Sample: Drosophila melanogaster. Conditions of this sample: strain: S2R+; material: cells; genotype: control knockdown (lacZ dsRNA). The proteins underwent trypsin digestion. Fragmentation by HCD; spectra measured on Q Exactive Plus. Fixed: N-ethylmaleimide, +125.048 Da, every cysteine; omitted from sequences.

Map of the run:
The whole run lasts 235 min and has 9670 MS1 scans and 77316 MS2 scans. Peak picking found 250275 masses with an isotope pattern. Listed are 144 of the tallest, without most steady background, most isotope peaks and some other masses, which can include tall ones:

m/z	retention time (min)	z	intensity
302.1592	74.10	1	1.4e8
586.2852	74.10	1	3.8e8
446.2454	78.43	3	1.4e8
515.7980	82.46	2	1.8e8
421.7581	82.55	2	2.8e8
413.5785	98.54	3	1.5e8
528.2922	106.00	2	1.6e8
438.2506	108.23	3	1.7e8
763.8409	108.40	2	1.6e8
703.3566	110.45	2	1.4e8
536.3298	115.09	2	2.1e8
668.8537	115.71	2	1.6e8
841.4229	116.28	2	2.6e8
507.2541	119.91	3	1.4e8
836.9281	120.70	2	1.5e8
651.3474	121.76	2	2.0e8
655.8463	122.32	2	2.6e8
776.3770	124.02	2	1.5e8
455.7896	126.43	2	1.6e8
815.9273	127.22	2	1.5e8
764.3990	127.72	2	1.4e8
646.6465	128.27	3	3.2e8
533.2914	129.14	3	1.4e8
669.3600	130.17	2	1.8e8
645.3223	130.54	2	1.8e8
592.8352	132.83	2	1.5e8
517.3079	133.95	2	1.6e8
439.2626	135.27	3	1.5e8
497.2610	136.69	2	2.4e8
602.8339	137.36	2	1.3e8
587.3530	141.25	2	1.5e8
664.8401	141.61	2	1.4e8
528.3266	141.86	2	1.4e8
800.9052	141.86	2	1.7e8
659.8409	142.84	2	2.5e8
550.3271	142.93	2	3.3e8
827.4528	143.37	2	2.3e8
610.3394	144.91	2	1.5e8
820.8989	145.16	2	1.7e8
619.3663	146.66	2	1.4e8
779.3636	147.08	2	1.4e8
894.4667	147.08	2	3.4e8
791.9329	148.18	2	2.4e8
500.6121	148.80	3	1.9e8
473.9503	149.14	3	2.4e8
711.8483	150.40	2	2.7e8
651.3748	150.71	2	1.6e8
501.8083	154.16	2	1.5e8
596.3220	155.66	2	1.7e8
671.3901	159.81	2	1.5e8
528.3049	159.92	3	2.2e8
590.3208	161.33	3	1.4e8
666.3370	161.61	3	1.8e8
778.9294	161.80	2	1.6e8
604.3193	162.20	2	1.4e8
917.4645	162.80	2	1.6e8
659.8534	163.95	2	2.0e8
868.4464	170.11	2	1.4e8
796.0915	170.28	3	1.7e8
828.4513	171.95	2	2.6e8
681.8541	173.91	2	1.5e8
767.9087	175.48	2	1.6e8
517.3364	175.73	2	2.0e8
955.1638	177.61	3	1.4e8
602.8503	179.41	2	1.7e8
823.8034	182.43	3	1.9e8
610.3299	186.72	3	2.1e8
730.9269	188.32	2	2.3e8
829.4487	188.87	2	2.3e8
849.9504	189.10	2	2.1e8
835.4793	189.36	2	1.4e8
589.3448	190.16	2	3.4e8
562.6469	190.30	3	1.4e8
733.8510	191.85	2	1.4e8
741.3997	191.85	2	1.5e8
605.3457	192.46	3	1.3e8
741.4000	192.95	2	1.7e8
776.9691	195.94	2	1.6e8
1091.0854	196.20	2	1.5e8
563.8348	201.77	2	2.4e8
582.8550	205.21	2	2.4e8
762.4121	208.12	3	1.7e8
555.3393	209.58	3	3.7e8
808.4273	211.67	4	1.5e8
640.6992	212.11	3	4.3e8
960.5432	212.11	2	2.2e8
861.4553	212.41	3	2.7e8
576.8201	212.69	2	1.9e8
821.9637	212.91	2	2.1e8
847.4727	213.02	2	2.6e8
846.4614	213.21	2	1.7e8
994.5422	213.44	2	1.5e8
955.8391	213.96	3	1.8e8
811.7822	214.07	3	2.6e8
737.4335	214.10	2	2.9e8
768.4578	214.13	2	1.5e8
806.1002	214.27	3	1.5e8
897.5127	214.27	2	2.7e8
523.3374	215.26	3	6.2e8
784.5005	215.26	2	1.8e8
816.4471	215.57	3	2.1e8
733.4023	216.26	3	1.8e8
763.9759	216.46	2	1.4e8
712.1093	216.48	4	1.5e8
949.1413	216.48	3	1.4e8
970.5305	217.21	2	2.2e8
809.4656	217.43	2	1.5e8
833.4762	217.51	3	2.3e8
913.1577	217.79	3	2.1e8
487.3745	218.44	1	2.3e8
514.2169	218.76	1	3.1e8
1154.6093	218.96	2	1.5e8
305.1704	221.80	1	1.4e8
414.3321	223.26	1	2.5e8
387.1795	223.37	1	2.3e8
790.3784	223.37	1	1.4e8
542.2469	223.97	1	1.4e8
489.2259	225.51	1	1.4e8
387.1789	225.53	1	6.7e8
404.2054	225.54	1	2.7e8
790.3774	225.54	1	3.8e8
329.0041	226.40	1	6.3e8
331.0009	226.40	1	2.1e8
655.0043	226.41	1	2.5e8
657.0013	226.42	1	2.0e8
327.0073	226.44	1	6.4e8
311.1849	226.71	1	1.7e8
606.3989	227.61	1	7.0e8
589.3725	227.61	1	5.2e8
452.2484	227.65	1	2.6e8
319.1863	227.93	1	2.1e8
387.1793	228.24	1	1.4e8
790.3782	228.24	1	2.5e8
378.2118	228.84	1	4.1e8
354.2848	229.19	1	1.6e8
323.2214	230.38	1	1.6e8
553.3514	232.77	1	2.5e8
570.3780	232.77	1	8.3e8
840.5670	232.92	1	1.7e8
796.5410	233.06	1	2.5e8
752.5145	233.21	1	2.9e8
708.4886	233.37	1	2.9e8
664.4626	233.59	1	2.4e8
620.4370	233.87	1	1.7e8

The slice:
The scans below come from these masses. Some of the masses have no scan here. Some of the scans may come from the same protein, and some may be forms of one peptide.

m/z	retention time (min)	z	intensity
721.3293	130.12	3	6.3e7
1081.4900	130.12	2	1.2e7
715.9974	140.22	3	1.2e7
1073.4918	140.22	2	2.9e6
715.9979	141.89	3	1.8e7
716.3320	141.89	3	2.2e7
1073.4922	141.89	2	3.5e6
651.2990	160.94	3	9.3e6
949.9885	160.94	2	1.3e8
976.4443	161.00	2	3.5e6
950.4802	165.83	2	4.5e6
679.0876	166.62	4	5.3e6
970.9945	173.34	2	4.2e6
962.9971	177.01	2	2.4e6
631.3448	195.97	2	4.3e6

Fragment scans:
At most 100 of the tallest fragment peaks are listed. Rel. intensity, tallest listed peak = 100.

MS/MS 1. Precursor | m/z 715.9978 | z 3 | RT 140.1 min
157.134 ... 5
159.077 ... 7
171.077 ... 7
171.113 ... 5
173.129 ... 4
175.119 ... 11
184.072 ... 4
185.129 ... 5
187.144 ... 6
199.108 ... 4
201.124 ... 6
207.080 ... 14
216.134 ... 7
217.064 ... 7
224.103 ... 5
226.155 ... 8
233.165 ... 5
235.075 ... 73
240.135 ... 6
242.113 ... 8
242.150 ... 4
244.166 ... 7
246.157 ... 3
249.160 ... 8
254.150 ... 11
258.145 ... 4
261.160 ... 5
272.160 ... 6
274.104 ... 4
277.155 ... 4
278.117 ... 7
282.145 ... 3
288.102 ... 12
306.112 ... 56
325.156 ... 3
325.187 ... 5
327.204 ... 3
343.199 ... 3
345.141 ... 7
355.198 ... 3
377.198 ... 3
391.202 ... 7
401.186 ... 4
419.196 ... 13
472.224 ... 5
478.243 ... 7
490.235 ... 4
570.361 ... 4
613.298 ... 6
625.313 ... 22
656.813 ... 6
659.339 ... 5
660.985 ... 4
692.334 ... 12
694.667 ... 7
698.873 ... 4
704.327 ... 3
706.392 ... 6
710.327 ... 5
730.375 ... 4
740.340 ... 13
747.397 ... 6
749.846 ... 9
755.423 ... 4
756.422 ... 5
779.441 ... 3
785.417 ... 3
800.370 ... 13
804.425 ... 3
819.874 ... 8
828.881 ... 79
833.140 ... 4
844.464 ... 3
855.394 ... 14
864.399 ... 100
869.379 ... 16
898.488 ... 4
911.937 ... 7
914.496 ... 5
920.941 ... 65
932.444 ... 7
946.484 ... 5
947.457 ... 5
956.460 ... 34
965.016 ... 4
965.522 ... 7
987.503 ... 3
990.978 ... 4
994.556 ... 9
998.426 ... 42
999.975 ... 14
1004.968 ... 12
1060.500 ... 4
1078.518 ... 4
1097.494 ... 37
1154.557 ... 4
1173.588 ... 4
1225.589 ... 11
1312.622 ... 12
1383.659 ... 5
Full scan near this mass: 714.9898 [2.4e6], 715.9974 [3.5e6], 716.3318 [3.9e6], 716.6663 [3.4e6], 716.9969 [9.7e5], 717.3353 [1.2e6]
Labelled peaks: y1 +R (175.12), y2 +A (246.16), y3 +M (377.20), y4 +T (478.24), y5 +F (625.31), y6 +D (740.34), y7 +E (869.38), y8 +E (998.43), y9 +V (1097.49), y10 +K (1225.59), y10^2+ (613.30), y11 +S (1312.62), y11^2+ (656.81), y12 +A (1383.66), y12^2+ (692.33), y13^2+ +D (749.85), y14^2+ +T (800.37), y15^2+ +G (828.88), y16^2+ +A (864.40), y17^2+ +L (920.94), y18^2+ +A (956.46), y19^2+ +S (999.98), b2 +M[Oxidation]S (235.08), b3 +A (306.11), b4 +L (419.20), b5 +A (490.24), y15-18^2+ (819.87), y16-18^2+ (855.39), y17-18^2+ (911.94), y18-18^2+ (947.46), y19-18^2+ (990.98), b2-64 (171.08), b2-18 (217.06), b3-64 (242.11), b3-18 (288.10), b4-64 (355.20), b4-18 (401.19), b5-18 (472.22), a2 (207.08), a3 (278.12), a4 (391.20), prec-64^3+ (694.67), prec-17^3+ (710.33), AL-28 internal (157.13), SA internal (159.08), AL internal (185.13), SK internal (216.13), LAG internal (242.15), SAL-18 internal (254.15), SAL internal (272.16), GTD internal (274.10), SALA internal (343.20), AGTD internal (345.14)
Plausible peptides:
1. M[Oxidation]SALAGTDASKVEEDFTMAR: 99%
Source protein: Kinesin heavy chain (Khc, P17210)

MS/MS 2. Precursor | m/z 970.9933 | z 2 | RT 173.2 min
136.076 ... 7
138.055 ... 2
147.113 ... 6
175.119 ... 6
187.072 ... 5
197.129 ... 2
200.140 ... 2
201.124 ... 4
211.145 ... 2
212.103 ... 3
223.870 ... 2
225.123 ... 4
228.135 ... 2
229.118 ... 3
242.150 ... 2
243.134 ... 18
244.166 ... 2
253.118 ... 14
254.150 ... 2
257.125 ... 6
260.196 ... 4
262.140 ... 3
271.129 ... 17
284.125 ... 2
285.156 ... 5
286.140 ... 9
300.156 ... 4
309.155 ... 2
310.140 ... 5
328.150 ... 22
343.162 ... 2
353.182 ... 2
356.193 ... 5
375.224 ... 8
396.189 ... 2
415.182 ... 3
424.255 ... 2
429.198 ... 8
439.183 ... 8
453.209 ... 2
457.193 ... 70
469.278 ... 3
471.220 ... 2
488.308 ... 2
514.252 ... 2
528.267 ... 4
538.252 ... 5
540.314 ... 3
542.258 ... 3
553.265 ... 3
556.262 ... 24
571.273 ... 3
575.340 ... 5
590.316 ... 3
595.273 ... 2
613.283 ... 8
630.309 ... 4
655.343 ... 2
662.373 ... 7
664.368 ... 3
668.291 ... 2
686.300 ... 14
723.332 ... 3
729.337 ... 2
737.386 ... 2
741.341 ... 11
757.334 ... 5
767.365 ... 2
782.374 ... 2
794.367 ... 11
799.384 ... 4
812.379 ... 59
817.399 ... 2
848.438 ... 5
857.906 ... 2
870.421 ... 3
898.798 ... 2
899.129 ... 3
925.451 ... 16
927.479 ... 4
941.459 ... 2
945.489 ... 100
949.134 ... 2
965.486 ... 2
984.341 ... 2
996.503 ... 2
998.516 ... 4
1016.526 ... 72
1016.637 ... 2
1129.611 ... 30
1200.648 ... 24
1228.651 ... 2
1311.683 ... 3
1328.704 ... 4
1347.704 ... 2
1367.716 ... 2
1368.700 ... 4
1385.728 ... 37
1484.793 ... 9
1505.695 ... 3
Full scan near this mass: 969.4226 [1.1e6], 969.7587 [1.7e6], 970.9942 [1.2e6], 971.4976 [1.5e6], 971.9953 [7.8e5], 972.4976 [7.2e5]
Labelled peaks: y1 +K (147.11), y2 +L (260.20), y3 +D (375.22), y4 +I (488.31), y5 +S (575.34), y6 +S (662.37), y8 +GE (848.44), y9 +P (945.49), y10 +A (1016.53), y11 +I (1129.61), y12 +A (1200.65), y13 +Q (1328.70), y14 +G (1385.73), y15 +V (1484.79), b2 +[Acetyl]-DL (271.13), b3 +G (328.15), b4 +E (457.19), b5 +V (556.26), b6 +G (613.28), b7 +Q (741.34), b8 +A (812.38), b10 +IA (996.50), y9-18 (927.48), y10-18 (998.52), y13-17 (1311.68), y14-18 (1367.72), y14-17 (1368.70), b2-18 (253.12), b3-18 (310.14), b4-18 (439.18), b5-18 (538.25), b6-18 (595.27), b7-18 (723.33), b8-18 (794.37), a2 (243.13), a3 (300.16), a4 (429.20), a5 (528.27), GE internal (187.07), SI internal (201.12), EV internal (229.12), GQA internal (257.13), PGE internal (284.13), VGQ internal (285.16), GEV internal (286.14), GEVG internal (343.16), VGQA internal (356.19), PGESSI internal (571.27)
Plausible peptides:
1. [Acetyl]-DLGEVGQAIAPGESSIDLK: 85%
2. anything else: 15%
Source protein: Kinesin heavy chain (Khc, P17210)

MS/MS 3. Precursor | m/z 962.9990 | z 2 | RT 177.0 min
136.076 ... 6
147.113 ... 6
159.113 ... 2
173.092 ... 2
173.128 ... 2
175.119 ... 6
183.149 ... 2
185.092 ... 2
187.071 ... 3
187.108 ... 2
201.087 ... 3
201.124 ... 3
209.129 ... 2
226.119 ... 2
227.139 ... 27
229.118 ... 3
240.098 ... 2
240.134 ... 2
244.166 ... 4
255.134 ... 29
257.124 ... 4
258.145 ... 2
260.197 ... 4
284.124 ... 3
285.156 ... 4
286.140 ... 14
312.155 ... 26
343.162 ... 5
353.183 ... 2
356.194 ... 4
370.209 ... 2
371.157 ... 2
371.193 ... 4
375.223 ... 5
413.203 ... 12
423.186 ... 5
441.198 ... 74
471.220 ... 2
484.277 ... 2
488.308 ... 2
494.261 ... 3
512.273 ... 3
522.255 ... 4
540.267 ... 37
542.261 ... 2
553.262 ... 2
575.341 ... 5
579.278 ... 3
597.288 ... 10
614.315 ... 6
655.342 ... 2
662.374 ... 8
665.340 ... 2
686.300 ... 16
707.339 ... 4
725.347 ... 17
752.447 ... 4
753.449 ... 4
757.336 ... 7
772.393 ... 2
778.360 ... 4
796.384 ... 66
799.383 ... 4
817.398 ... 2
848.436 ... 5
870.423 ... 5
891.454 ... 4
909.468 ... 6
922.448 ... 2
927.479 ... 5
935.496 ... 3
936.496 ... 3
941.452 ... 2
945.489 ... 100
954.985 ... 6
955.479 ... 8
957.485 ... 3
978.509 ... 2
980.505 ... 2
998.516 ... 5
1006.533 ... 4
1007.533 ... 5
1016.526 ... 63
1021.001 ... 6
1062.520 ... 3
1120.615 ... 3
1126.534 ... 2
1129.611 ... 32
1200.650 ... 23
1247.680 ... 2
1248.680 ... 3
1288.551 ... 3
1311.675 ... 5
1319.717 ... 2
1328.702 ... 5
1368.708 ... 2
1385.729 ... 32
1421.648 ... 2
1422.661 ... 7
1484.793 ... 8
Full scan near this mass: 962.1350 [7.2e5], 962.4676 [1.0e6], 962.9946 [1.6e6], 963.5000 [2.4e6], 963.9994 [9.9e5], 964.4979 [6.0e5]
Compared with scan 2, this peptide measures about 15.99 Da lighter. Recurring here: scan 2's y8, y9, y10, y11, y12, y13, y14 and y15. Moved by the same mass: scan 2's b2 to 255.13, b3 to 312.16, b4 to 441.20, b5 to 540.27, b6 to 597.29.
Labelled peaks: y1 +K (147.11), y2 +L (260.20), y3 +D (375.22), y4 +I (488.31), y5 +S (575.34), y6 +S (662.37), y8 +GE (848.44), y9 +P (945.49), y10 +A (1016.53), y11 +I (1129.61), y12 +A (1200.65), y13 +Q (1328.70), y14 +G (1385.73), y15 +V (1484.79), b2 +[Delta:H(2)C(2)]-DL (255.13), b3 +G (312.16), b4 +E (441.20), b5 +V (540.27), b6 +G (597.29), b7 +Q (725.35), b8 +A (796.38), b9 +I (909.47), b10 +A (980.51), y9-18 (927.48), y10-18 (998.52), y13-17 (1311.68), y14-17 (1368.71), b4-18 (423.19), b5-18 (522.26), b6-18 (579.28), b7-18 (707.34), b9-18 (891.45), a2 (227.14), a4 (413.20), a5 (512.27), SI-28 internal (173.13), GE internal (187.07), SI internal (201.12), APG internal (226.12), EV internal (229.12), GQA internal (257.12), PGE internal (284.12), VGQ internal (285.16), GEV internal (286.14), GEVG internal (343.16), VGQA internal (356.19), GQAI internal (370.21), PGES internal (371.16)
Plausible peptides:
1. [Delta:H(2)C(2)]-DLGEVGQAIAPGESSIDLK: 90%
Source protein: Kinesin heavy chain (Khc, P17210)

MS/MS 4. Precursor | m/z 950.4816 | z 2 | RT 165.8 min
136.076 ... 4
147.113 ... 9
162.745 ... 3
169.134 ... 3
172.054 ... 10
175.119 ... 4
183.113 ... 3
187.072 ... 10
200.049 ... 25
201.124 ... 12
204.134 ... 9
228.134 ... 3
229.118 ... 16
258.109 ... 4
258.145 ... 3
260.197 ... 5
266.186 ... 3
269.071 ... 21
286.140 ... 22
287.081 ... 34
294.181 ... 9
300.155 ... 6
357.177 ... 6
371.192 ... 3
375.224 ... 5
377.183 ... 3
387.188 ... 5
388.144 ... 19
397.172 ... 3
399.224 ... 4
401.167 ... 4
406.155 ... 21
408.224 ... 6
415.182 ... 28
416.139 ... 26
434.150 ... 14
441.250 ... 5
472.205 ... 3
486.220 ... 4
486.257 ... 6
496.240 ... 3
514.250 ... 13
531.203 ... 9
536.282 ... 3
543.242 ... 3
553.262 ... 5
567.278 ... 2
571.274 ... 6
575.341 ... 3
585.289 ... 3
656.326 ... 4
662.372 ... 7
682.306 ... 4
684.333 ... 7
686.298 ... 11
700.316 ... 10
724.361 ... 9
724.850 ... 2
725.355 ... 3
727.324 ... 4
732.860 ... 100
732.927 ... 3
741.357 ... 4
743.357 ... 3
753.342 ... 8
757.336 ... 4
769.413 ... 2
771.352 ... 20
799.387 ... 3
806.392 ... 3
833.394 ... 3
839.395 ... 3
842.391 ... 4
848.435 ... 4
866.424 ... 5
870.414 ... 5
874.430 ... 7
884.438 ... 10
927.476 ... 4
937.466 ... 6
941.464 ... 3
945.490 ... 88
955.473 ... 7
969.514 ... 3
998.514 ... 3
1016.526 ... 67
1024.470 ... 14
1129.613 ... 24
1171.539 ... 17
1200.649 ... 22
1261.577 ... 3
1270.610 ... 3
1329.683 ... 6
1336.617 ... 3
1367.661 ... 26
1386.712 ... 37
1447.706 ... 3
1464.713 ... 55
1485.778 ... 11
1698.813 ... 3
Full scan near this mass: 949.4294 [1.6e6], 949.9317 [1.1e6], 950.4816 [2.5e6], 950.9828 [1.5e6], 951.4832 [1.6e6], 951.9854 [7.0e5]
Against scan 3, this peptide measures about 25.03 Da lighter. The peaks in common include that scan's y3, y5, y6, y8, y9, y10, y11 and y12. Moved by the same mass: scan 3's b7 to 700.32, b8 to 771.35, b9 to 884.44, b10 to 955.47.
Labelled peaks: y1 +K (147.11), y2 +L (260.20), y3 +D (375.22), y5 +SI (575.34), y6 +S (662.37), y8 +GE (848.44), y9 +P (945.49), y10 +A (1016.53), y11 +I (1129.61), y12 +A (1200.65), y13 +Q[Deamidated] (1329.68), y14 +G (1386.71), y15 +V (1485.78), b2 +DL (229.12), b3 +G (286.14), b4 +E (415.18), b5 +V (514.25), b6 +G (571.27), b7 +Q[Deamidated] (700.32), b8 +A (771.35), b9 +I (884.44), b10 +A (955.47), y9-18 (927.48), y10-18 (998.51), b4-18 (397.17), b5-18 (496.24), b6-18 (553.26), b7-18 (682.31), b8-18 (753.34), b9-18 (866.42), b10-18 (937.47), a2 (201.12), a3 (258.15), a4 (387.19), a5 (486.26), a8 (743.36), GE internal (187.07), GQ[Deamidated]A internal (258.11), LGE internal (300.16), VGQ[Deamidated]A internal (357.18), GQ[Deamidated]AI internal (371.19), LGEV internal (399.22)
Plausible peptides:
1. DLGEVGQ[Deamidated]AIAPGESSIDLK: 99%
Source protein: Kinesin heavy chain (Khc, P17210)

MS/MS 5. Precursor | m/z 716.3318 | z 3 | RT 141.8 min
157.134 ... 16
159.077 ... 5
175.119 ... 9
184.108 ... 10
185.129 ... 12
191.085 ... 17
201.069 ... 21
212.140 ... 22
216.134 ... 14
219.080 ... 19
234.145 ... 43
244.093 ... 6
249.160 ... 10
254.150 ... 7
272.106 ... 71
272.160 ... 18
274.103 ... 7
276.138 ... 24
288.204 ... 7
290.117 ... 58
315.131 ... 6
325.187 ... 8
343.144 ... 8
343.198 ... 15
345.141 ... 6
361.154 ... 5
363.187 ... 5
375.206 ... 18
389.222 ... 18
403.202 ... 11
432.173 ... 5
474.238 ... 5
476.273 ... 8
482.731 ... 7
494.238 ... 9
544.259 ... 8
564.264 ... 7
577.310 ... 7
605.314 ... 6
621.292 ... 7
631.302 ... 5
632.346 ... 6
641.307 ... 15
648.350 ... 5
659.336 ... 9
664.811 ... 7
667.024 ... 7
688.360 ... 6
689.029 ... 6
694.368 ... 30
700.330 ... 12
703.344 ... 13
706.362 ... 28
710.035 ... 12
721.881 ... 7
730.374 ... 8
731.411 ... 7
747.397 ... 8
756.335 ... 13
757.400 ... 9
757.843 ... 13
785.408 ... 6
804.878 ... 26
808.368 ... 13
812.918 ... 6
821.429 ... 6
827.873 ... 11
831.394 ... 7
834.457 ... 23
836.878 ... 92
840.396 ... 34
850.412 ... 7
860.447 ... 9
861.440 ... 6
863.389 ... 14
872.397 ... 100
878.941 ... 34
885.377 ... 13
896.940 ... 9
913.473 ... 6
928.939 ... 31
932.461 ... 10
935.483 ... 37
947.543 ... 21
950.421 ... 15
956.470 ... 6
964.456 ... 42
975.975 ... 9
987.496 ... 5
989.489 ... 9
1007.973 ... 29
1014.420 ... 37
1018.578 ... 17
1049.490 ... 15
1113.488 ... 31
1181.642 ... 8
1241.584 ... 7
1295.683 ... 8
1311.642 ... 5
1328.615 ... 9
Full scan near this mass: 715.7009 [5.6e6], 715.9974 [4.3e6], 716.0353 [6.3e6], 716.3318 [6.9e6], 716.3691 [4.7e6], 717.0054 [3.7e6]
Labelled peaks: y1 +R (175.12), y4 +TM[Oxidation]A (494.24), y5 +F (641.31), y6 +D (756.34), y7 +E (885.38), y8 +E (1014.42), y9 +V (1113.49), y10 +K (1241.58), y10^2+ (621.29), y11 +S (1328.62), y11^2+ (664.81), y12^2+ +A (700.33), y13^2+ +D (757.84), y14^2+ +T (808.37), y15^2+ +G (836.88), y16^2+ +A (872.40), y17^2+ +L (928.94), y18^2+ +A (964.46), y19^2+ +S (1007.97), b2 +MS (219.08), b3 +A (290.12), b4 +L (403.20), b5 +A (474.24), b13^2+ (631.30), y5-64 (577.31), y8-64 (950.42), y9-64 (1049.49), y15-64^2+ (804.88), y15-18^2+ (827.87), y16-64^2+ (840.40), y16-18^2+ (863.39), y17-64^2+ (896.94), y18-64^2+ (932.46), y19-64^2+ (975.98), b2-18 (201.07), b3-18 (272.11), a2 (191.09), a4 (375.21), AL-28 internal (157.13), SA internal (159.08), AL internal (185.13), SK internal (216.13), SAL-18 internal (254.15), SAL internal (272.16), GTD internal (274.10), SALA internal (343.20), AGTD internal (345.14)
Plausible peptides:
1. MSALAGTDASKVEEDFTM[Oxidation]AR as its M+1 isotope: 99%
Source protein: Kinesin heavy chain (Khc, P17210)

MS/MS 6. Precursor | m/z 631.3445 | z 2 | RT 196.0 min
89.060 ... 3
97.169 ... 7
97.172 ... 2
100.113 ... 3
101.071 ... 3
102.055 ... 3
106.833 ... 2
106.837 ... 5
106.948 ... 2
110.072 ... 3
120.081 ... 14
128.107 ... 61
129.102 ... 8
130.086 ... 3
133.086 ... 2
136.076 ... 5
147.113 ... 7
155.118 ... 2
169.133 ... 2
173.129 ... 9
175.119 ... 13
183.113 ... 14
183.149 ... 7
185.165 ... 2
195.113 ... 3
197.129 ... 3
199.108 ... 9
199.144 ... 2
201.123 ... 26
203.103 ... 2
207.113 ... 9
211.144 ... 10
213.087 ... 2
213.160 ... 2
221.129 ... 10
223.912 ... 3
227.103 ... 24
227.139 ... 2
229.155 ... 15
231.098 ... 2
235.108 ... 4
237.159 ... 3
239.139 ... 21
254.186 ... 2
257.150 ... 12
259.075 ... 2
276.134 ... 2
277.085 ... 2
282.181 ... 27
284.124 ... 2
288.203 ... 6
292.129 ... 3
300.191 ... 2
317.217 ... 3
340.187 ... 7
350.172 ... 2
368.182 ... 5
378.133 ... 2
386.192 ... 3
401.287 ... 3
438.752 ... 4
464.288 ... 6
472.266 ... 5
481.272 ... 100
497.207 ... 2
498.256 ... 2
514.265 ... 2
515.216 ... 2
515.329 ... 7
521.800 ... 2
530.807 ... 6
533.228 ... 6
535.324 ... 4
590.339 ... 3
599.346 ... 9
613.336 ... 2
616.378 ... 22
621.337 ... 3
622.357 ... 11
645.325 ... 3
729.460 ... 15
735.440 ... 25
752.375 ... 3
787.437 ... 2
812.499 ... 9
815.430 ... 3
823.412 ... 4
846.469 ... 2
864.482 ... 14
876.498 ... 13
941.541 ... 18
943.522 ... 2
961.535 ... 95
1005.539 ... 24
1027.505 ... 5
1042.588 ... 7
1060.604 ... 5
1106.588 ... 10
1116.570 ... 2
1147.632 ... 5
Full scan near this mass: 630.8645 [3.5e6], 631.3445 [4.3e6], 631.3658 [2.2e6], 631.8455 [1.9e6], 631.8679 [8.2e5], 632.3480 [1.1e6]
Labelled peaks: y1 +R (175.12), y2 +L (288.20), y3 +L (401.29), y4 +N (515.33), y5 +T (616.38), y6 +L (729.46), y7 +M[Oxidation] (876.50), y7^2+ (438.75), y8 +E (1005.54), y9 +T (1106.59), b2 +[Acetyl]-IT (257.15), b3 +E (386.19), b4 +M[Oxidation] (533.23), y5-17 (599.35), y7-64 (812.50), y8-64 (941.54), y9-64 (1042.59), b2-18 (239.14), b3-18 (368.18), b4-18 (515.22), a1 (128.11), a2 (229.16), TEM[Oxidation] internal (378.13), imm E (102.06)
Plausible peptides:
1. [Acetyl]-ITEM[Oxidation]LTNLLR: 85%
2. anything else: 15%
Source protein: Kinesin heavy chain (Khc, P17210)

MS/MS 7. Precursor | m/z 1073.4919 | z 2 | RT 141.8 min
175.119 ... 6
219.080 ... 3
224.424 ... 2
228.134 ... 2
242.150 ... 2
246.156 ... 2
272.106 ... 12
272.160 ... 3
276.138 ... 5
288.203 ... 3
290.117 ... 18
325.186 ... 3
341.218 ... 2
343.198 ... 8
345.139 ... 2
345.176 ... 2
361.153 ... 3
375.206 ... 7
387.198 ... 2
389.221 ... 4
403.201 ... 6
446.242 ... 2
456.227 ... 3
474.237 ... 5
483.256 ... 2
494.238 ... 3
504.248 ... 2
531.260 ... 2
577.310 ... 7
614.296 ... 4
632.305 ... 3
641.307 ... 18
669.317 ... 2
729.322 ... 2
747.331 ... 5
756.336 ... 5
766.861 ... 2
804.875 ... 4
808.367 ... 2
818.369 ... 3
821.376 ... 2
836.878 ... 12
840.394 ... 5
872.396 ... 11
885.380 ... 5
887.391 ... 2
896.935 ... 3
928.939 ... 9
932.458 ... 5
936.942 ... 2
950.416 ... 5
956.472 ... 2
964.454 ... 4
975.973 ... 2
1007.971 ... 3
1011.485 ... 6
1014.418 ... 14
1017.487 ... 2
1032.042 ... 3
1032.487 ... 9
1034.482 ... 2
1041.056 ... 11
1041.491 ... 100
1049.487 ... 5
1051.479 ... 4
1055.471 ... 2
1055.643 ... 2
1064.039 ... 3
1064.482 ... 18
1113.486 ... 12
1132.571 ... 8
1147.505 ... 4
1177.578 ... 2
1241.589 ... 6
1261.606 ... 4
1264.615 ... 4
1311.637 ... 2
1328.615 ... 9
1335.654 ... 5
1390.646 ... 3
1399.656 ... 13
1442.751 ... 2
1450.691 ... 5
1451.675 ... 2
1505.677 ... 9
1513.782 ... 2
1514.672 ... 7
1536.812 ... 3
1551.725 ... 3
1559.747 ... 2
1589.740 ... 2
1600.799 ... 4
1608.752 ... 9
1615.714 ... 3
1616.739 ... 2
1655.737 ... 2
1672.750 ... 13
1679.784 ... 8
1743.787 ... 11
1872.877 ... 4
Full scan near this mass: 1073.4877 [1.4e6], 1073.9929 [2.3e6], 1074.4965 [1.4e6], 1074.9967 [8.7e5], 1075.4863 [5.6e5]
Labelled peaks: y1 +R (175.12), y2 +A (246.16), y4 +TM[Oxidation] (494.24), y5 +F (641.31), y6 +D (756.34), y7 +E (885.38), y8 +E (1014.42), y9 +V (1113.49), y10 +K (1241.59), y11 +S (1328.62), y12 +A (1399.66), y13 +D (1514.67), y14 +T (1615.71), y14^2+ (808.37), y15 +G (1672.75), y15^2+ (836.88), y16 +A (1743.79), y16^2+ (872.40), y17^2+ +L (928.94), y18^2+ +A (964.45), y19^2+ +S (1007.97), b2 +MS (219.08), b3 +A (290.12), b4 +L (403.20), b5 +A (474.24), b6 +G (531.26), b7 +T (632.31), b8 +D (747.33), b9 +A (818.37), b12 +SKV (1132.57), b13 +E (1261.61), b14 +E (1390.65), b15 +D (1505.68), y5-64 (577.31), y7-64 (821.38), y8-64 (950.42), y9-64 (1049.49), y10-64 (1177.58), y11-64 (1264.62), y12-64 (1335.65), y14-64 (1551.73), y15-64 (1608.75), y15-17 (1655.74), y15-64^2+ (804.88), y16-64 (1679.78), y16-64^2+ (840.39), y17-64^2+ (896.94), y18-64^2+ (932.46), y19-64^2+ (975.97), b3-18 (272.11), b5-18 (456.23), b7-18 (614.30), b8-18 (729.32), b10-18 (887.39), a4 (375.21), a5 (446.24), prec-64^2+ (1041.49), prec-18^2+ (1064.48), LAG internal (242.15), SAL internal (272.16), SALA internal (343.20), AGTD internal (345.14)
Plausible peptides:
1. MSALAGTDASKVEEDFTM[Oxidation]AR: 99%
Source protein: Kinesin heavy chain (Khc, P17210)

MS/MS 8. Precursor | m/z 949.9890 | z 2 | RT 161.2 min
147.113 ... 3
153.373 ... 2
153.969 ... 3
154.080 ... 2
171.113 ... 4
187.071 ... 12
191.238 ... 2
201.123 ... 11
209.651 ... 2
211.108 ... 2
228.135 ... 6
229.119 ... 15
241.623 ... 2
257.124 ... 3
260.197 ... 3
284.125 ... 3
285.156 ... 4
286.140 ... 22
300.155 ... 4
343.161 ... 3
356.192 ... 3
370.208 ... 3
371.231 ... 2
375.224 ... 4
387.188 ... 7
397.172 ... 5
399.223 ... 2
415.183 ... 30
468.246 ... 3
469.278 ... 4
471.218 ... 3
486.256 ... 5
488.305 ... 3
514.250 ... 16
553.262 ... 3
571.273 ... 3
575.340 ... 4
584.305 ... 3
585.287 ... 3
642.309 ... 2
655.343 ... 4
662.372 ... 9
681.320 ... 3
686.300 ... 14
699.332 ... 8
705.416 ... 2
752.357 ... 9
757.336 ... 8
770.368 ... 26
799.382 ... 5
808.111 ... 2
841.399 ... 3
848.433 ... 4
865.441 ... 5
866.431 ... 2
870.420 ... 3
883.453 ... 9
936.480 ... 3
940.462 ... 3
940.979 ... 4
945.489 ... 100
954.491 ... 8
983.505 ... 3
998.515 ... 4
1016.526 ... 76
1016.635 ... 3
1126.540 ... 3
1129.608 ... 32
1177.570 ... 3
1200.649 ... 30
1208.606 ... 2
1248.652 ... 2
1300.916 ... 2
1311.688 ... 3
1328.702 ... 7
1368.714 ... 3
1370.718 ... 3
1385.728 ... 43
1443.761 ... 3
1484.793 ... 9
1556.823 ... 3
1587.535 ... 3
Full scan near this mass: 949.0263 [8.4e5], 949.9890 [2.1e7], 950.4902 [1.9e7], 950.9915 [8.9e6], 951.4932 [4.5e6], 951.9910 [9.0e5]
Relative to scan 4, the neutral mass is about 0.99 Da lighter. Recurring here: that scan's y3, y5, y6, y8, y9, y10, y11 and y12. Shifted by that mass: that scan's b7 to 699.33, b8 to 770.37, b9 to 883.45, b10 to 954.49, y13 to 1328.70.
Labelled peaks: y1 +K (147.11), y2 +L (260.20), y3 +D (375.22), y4 +I (488.31), y5 +S (575.34), y6 +S (662.37), y8 +GE (848.43), y9 +P (945.49), y10 +A (1016.53), y11 +I (1129.61), y12 +A (1200.65), y13 +Q (1328.70), y14 +G (1385.73), y15 +V (1484.79), b2 +DL (229.12), b3 +G (286.14), b4 +E (415.18), b5 +V (514.25), b6 +G (571.27), b7 +Q (699.33), b8 +A (770.37), b9 +I (883.45), b10 +A (954.49), y10-18 (998.52), y13-17 (1311.69), b2-18 (211.11), b4-18 (397.17), b6-18 (553.26), b7-18 (681.32), b8-18 (752.36), b9-18 (865.44), b9-17 (866.43), b10-18 (936.48), a2 (201.12), a4 (387.19), a5 (486.26), prec-18^2+ (940.98), LG internal (171.11), GE internal (187.07), GQA internal (257.12), PGE internal (284.13), VGQ internal (285.16), LGE internal (300.16), GEVG internal (343.16), VGQA internal (356.19), GQAI internal (370.21), LGEV internal (399.22)
Plausible peptides:
1. DLGEVGQAIAPGESSIDLK: 99%
Source protein: Kinesin heavy chain (Khc, P17210)

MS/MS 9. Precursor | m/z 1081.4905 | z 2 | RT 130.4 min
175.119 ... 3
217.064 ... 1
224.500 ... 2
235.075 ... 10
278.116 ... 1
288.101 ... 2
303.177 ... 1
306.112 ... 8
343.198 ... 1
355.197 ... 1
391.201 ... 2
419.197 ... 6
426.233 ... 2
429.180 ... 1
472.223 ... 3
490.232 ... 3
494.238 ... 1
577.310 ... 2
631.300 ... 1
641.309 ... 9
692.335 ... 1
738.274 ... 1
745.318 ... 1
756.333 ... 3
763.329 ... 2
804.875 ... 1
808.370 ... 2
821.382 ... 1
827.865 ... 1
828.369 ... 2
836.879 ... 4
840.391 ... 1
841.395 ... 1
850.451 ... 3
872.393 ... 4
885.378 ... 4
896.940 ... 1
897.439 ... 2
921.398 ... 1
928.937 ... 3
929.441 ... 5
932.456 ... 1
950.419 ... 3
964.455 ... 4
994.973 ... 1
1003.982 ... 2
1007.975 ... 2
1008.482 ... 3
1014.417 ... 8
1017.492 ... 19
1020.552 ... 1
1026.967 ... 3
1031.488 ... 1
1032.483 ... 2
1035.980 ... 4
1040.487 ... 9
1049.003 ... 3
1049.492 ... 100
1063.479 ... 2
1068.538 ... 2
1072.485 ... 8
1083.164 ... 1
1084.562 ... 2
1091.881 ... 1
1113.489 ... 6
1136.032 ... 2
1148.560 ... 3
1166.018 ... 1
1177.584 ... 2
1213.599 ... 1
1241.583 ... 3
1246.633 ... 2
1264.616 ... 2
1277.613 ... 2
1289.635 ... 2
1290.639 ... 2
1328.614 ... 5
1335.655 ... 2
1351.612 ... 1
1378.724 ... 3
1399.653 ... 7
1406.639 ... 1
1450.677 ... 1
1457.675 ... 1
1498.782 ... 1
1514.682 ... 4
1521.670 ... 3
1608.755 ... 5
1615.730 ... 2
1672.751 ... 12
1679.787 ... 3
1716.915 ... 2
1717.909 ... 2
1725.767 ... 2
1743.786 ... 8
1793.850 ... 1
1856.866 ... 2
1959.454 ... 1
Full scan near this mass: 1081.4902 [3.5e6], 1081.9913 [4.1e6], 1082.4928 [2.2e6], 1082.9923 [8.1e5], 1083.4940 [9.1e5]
Relative to scan 1, this peptide measures about 15.99 Da heavier. Recurring here: that scan's b2, b3, b4, b5 and y1. Moved by the same mass: that scan's y4 to 494.24, y5 to 641.31, y6 to 756.33, y7 to 885.38, y8 to 1014.42.
Labelled peaks: y1 +R (175.12), y4 +TM[Oxidation]A (494.24), y5 +F (641.31), y6 +D (756.33), y7 +E (885.38), y8 +E (1014.42), y9 +V (1113.49), y10 +K (1241.58), y11 +S (1328.61), y12 +A (1399.65), y13 +D (1514.68), y14 +T (1615.73), y14^2+ (808.37), y15 +G (1672.75), y15^2+ (836.88), y16 +A (1743.79), y16^2+ (872.39), y17 +L (1856.87), y17^2+ (928.94), y18^2+ +A (964.46), y19^2+ +S (1007.98), b2 +M[Oxidation]S (235.08), b3 +A (306.11), b4 +L (419.20), b5 +A (490.23), b8 +GTD (763.33), b10 +AS (921.40), b11 +K (1049.49), b12 +V (1148.56), b13 +E (1277.61), b14 +E (1406.64), b15 +D (1521.67), y5-64 (577.31), y6-64 (692.34), y7-64 (821.38), y8-64 (950.42), y10-64 (1177.58), y11-64 (1264.62), y12-64 (1335.66), y13-64 (1450.68), y15-64 (1608.76), y15-64^2+ (804.88), y15-18^2+ (827.87), y15-17^2+ (828.37), y16-64 (1679.79), y16-18 (1725.77), y16-64^2+ (840.39), y17-64^2+ (896.94), y18-64^2+ (932.46), b2-18 (217.06), b3-18 (288.10), b4-64 (355.20), b5-64 (426.23), b5-18 (472.22), b8-18 (745.32), b11-18 (1031.49), b12-64 (1084.56), b13-64 (1213.60), b15-64 (1457.68), a3 (278.12), a4 (391.20), prec-18^2+ (1072.49), SALA internal (343.20), y17-64^2+ iso1 (897.44), y17^2+ iso1 (929.44), y19^2+ iso1 (1008.48), b11-18 iso1 (1032.48)
Plausible peptides:
1. M[Oxidation]SALAGTDASKVEEDFTM[Oxidation]AR: 99%
Source protein: Kinesin heavy chain (Khc, P17210)

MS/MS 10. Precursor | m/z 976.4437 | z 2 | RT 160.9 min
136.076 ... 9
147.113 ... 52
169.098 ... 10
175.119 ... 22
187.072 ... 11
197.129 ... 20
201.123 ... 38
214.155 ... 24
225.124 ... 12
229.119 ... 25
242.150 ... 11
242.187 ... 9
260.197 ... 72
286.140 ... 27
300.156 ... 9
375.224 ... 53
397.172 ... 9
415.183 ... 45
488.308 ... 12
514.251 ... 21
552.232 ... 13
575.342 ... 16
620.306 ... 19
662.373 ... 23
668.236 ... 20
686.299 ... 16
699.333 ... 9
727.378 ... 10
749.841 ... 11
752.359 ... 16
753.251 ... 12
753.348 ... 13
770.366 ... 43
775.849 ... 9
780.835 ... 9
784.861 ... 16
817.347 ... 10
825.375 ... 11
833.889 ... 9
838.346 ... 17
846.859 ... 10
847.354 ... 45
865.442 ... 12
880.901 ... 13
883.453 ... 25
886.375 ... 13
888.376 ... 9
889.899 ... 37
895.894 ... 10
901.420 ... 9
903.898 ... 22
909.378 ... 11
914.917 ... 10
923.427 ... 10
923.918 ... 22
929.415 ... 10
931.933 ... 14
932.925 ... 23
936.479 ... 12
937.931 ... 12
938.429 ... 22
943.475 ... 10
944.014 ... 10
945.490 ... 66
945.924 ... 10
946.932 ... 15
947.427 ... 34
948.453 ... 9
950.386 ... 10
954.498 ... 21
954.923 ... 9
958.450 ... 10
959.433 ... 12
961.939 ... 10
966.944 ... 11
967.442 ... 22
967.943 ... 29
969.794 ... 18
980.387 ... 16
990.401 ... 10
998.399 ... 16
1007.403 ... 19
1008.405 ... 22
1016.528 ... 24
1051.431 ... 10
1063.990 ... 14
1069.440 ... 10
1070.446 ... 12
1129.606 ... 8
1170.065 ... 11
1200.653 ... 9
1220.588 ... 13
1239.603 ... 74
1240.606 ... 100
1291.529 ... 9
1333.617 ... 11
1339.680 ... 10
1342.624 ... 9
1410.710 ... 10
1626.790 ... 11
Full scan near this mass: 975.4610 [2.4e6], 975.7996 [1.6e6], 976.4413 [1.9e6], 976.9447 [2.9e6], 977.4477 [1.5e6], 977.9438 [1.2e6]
Against scan 8, the neutral mass is about 52.91 Da heavier. The peaks in common include that scan's b9, b10, y1, y2, y3, y4, y5 and y6. Shifted by that mass: scan 8's y9 to 998.40, y10 to 1069.44.
Labelled peaks: y1 +K (147.11), y2 +L (260.20), y3 +D (375.22), y4 +I (488.31), y5 +S (575.34), y6 +S (662.37), y9 +PGE[Cation:Fe] (998.40), y10 +A (1069.44), b2 +DL (229.12), b3 +G (286.14), b4 +E (415.18), b5 +V (514.25), b7 +GQ (699.33), b8 +A (770.37), b9 +I (883.45), b10 +A (954.50), y2-18 (242.19), y9-18 (980.39), y10-18 (1051.43), b4-18 (397.17), b8-18 (752.36), b8-17 (753.35), b9-18 (865.44), b10-18 (936.48), a2 (201.12), prec-18^2+ (967.44), LGE internal (300.16), prec-18^2+ iso1 (967.94), y10 iso1 (1070.45)
Plausible peptides:
1. DLGEVGQAIAPGESSIDLK and an iron(III) ion in place of three protons (+52.911 Da), position not fixed by the fragments: 90%
Source protein: Kinesin heavy chain (Khc, P17210)

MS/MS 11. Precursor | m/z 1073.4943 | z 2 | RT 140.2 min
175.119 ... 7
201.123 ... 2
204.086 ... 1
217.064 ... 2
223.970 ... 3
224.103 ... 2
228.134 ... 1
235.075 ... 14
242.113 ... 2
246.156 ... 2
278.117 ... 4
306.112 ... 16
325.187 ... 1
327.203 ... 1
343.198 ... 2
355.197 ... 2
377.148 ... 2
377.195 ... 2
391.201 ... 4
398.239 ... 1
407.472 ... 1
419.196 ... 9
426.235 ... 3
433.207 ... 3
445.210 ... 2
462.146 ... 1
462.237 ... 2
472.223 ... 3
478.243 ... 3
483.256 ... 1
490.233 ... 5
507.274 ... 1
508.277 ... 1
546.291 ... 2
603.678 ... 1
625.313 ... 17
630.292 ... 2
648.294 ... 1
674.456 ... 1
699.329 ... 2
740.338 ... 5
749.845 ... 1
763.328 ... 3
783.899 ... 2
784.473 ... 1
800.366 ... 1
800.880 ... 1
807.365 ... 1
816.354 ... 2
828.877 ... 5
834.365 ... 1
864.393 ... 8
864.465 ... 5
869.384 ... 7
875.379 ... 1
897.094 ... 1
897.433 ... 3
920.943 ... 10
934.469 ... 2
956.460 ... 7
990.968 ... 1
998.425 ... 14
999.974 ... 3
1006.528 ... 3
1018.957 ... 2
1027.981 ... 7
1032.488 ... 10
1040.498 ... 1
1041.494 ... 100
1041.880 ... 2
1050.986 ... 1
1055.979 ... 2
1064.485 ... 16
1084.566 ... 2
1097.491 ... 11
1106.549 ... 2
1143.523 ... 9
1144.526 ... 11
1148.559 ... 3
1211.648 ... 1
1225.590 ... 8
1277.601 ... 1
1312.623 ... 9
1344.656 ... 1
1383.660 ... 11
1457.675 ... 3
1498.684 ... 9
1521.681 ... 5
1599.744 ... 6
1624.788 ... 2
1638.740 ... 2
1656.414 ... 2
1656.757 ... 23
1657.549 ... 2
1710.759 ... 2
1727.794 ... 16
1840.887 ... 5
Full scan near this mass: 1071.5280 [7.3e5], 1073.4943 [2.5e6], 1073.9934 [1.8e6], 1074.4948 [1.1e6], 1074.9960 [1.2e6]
The same neutral mass as scan 1, in a different charge state and at about the same time. Recurring here: scan 1's y12, y13^2+, y14^2+, y15^2+, y16^2+, y17^2+, y18^2+ and y19^2+.
Labelled peaks: y1 +R (175.12), y2 +A (246.16), y3 +M (377.20), y4 +T (478.24), y5 +F (625.31), y6 +D (740.34), y7 +E (869.38), y8 +E (998.43), y9 +V (1097.49), y10 +K (1225.59), y11 +S (1312.62), y12 +A (1383.66), y13 +D (1498.68), y13^2+ (749.85), y14 +T (1599.74), y14^2+ (800.37), y15 +G (1656.76), y15^2+ (828.88), y16 +A (1727.79), y16^2+ (864.39), y17 +L (1840.89), y17^2+ (920.94), y18^2+ +A (956.46), y19^2+ +S (999.97), b2 +M[Oxidation]S (235.08), b3 +A (306.11), b4 +L (419.20), b5 +A (490.23), b8 +GTD (763.33), b9 +A (834.37), b12 +SKV (1148.56), b13 +E (1277.60), b15 +ED (1521.68), y15-18 (1638.74), y16-17 (1710.76), y19-18^2+ (990.97), b2-18 (217.06), b3-64 (242.11), b4-64 (355.20), b5-64 (426.24), b5-18 (472.22), b6-64 (483.26), b7-18 (630.29), b8-64 (699.33), b9-18 (816.35), b12-64 (1084.57), b15-64 (1457.68), a3 (278.12), a4 (391.20), a5 (462.24), prec-64^2+ (1041.49), prec-18^2+ (1064.49), SALA internal (343.20)
Plausible peptides:
1. M[Oxidation]SALAGTDASKVEEDFTMAR: 99%
Source protein: Kinesin heavy chain (Khc, P17210)

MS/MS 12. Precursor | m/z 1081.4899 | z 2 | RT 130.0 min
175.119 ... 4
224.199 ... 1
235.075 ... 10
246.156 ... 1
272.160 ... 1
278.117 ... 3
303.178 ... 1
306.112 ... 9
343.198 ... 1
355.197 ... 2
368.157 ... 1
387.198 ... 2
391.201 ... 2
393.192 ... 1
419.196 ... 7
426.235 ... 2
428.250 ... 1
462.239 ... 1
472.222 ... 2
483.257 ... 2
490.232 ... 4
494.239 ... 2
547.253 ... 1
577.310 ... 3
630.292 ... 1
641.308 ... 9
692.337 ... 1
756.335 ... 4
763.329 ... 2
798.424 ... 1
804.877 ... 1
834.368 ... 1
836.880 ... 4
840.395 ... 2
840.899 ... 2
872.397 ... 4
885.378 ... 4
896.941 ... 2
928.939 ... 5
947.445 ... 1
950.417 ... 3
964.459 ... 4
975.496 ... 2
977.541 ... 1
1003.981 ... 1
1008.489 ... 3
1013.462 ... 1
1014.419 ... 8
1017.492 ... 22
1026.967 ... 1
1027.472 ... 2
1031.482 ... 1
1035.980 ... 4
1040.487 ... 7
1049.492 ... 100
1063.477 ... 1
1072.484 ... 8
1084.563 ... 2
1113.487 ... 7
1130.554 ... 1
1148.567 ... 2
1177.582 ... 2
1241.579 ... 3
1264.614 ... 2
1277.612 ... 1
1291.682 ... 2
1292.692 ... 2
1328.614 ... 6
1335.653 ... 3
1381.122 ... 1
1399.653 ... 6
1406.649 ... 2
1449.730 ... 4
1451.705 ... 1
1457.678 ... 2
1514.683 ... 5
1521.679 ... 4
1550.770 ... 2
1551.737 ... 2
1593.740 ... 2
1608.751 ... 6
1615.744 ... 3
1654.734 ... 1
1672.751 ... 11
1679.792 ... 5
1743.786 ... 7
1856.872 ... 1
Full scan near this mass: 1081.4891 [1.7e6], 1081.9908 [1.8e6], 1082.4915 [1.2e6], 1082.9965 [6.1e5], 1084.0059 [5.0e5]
The same precursor as scan 9 and at about the same time. Recurring here: scan 9's y13, y15, y15^2+, y16, y16^2+, y17, y17^2+ and y18^2+.
Labelled peaks: y1 +R (175.12), y2 +A (246.16), y3 +M[Oxidation] (393.19), y4 +T (494.24), y5 +F (641.31), y6 +D (756.34), y7 +E (885.38), y8 +E (1014.42), y9 +V (1113.49), y10 +K (1241.58), y11 +S (1328.61), y12 +A (1399.65), y13 +D (1514.68), y15 +GT (1672.75), y15^2+ (836.88), y16 +A (1743.79), y16^2+ (872.40), y17 +L (1856.87), y17^2+ (928.94), y18^2+ +A (964.46), b2 +M[Oxidation]S (235.08), b3 +A (306.11), b4 +L (419.20), b5 +A (490.23), b6 +G (547.25), b8 +TD (763.33), b9 +A (834.37), b11 +SK (1049.49), b12 +V (1148.57), b13 +E (1277.61), b14 +E (1406.65), b15 +D (1521.68), y5-64 (577.31), y6-64 (692.34), y8-64 (950.42), y10-64 (1177.58), y11-64 (1264.61), y12-64 (1335.65), y14-64 (1551.74), y15-64 (1608.75), y15-18 (1654.73), y15-64^2+ (804.88), y16-64 (1679.79), y16-64^2+ (840.40), y17-64^2+ (896.94), b4-64 (355.20), b5-64 (426.24), b5-18 (472.22), b6-64 (483.26), b7-18 (630.29), b11-18 (1031.48), b12-64 (1084.56), b12-18 (1130.55), b15-64 (1457.68), a3 (278.12), a4 (391.20), a5 (462.24), prec-18^2+ (1072.48), SAL internal (272.16), SALA internal (343.20), y16-64^2+ iso1 (840.90)
Plausible peptides:
1. M[Oxidation]SALAGTDASKVEEDFTM[Oxidation]AR: 99%
Source protein: Kinesin heavy chain (Khc, P17210)

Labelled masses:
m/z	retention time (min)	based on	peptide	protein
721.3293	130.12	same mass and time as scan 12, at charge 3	M[Oxidation]SALAGTDASKVEEDFTM[Oxidation]AR	Khc
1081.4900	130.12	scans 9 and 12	M[Oxidation]SALAGTDASKVEEDFTM[Oxidation]AR	Khc
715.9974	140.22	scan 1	M[Oxidation]SALAGTDASKVEEDFTMAR	Khc
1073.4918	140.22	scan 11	M[Oxidation]SALAGTDASKVEEDFTMAR	Khc
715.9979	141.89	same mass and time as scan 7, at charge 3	MSALAGTDASKVEEDFTM[Oxidation]AR	Khc
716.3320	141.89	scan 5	MSALAGTDASKVEEDFTM[Oxidation]AR as its M+1 isotope	Khc
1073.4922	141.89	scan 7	MSALAGTDASKVEEDFTM[Oxidation]AR	Khc
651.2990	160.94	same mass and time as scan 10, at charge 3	DLGEVGQAIAPGESSIDLK with an iron(III) ion in place of three protons (+52.911 Da); the site is not settled	Khc
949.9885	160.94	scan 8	DLGEVGQAIAPGESSIDLK	Khc
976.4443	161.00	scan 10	DLGEVGQAIAPGESSIDLK, carrying an iron(III) ion in place of three protons (+52.911 Da) at an undetermined site	Khc
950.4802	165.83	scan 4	DLGEVGQ[Deamidated]AIAPGESSIDLK	Khc
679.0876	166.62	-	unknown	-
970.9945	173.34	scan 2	[Acetyl]-DLGEVGQAIAPGESSIDLK	Khc
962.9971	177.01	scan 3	[Delta:H(2)C(2)]-DLGEVGQAIAPGESSIDLK	Khc
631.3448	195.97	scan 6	[Acetyl]-ITEM[Oxidation]LTNLLR	Khc

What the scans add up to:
- Scans 1, 2, 3, 4, 5, 6, 7, 8, 9, 10, 11 and 12: 3 peptides of Kinesin heavy chain (Khc, P17210). These scans cover residues 567-615 of its 975 residues.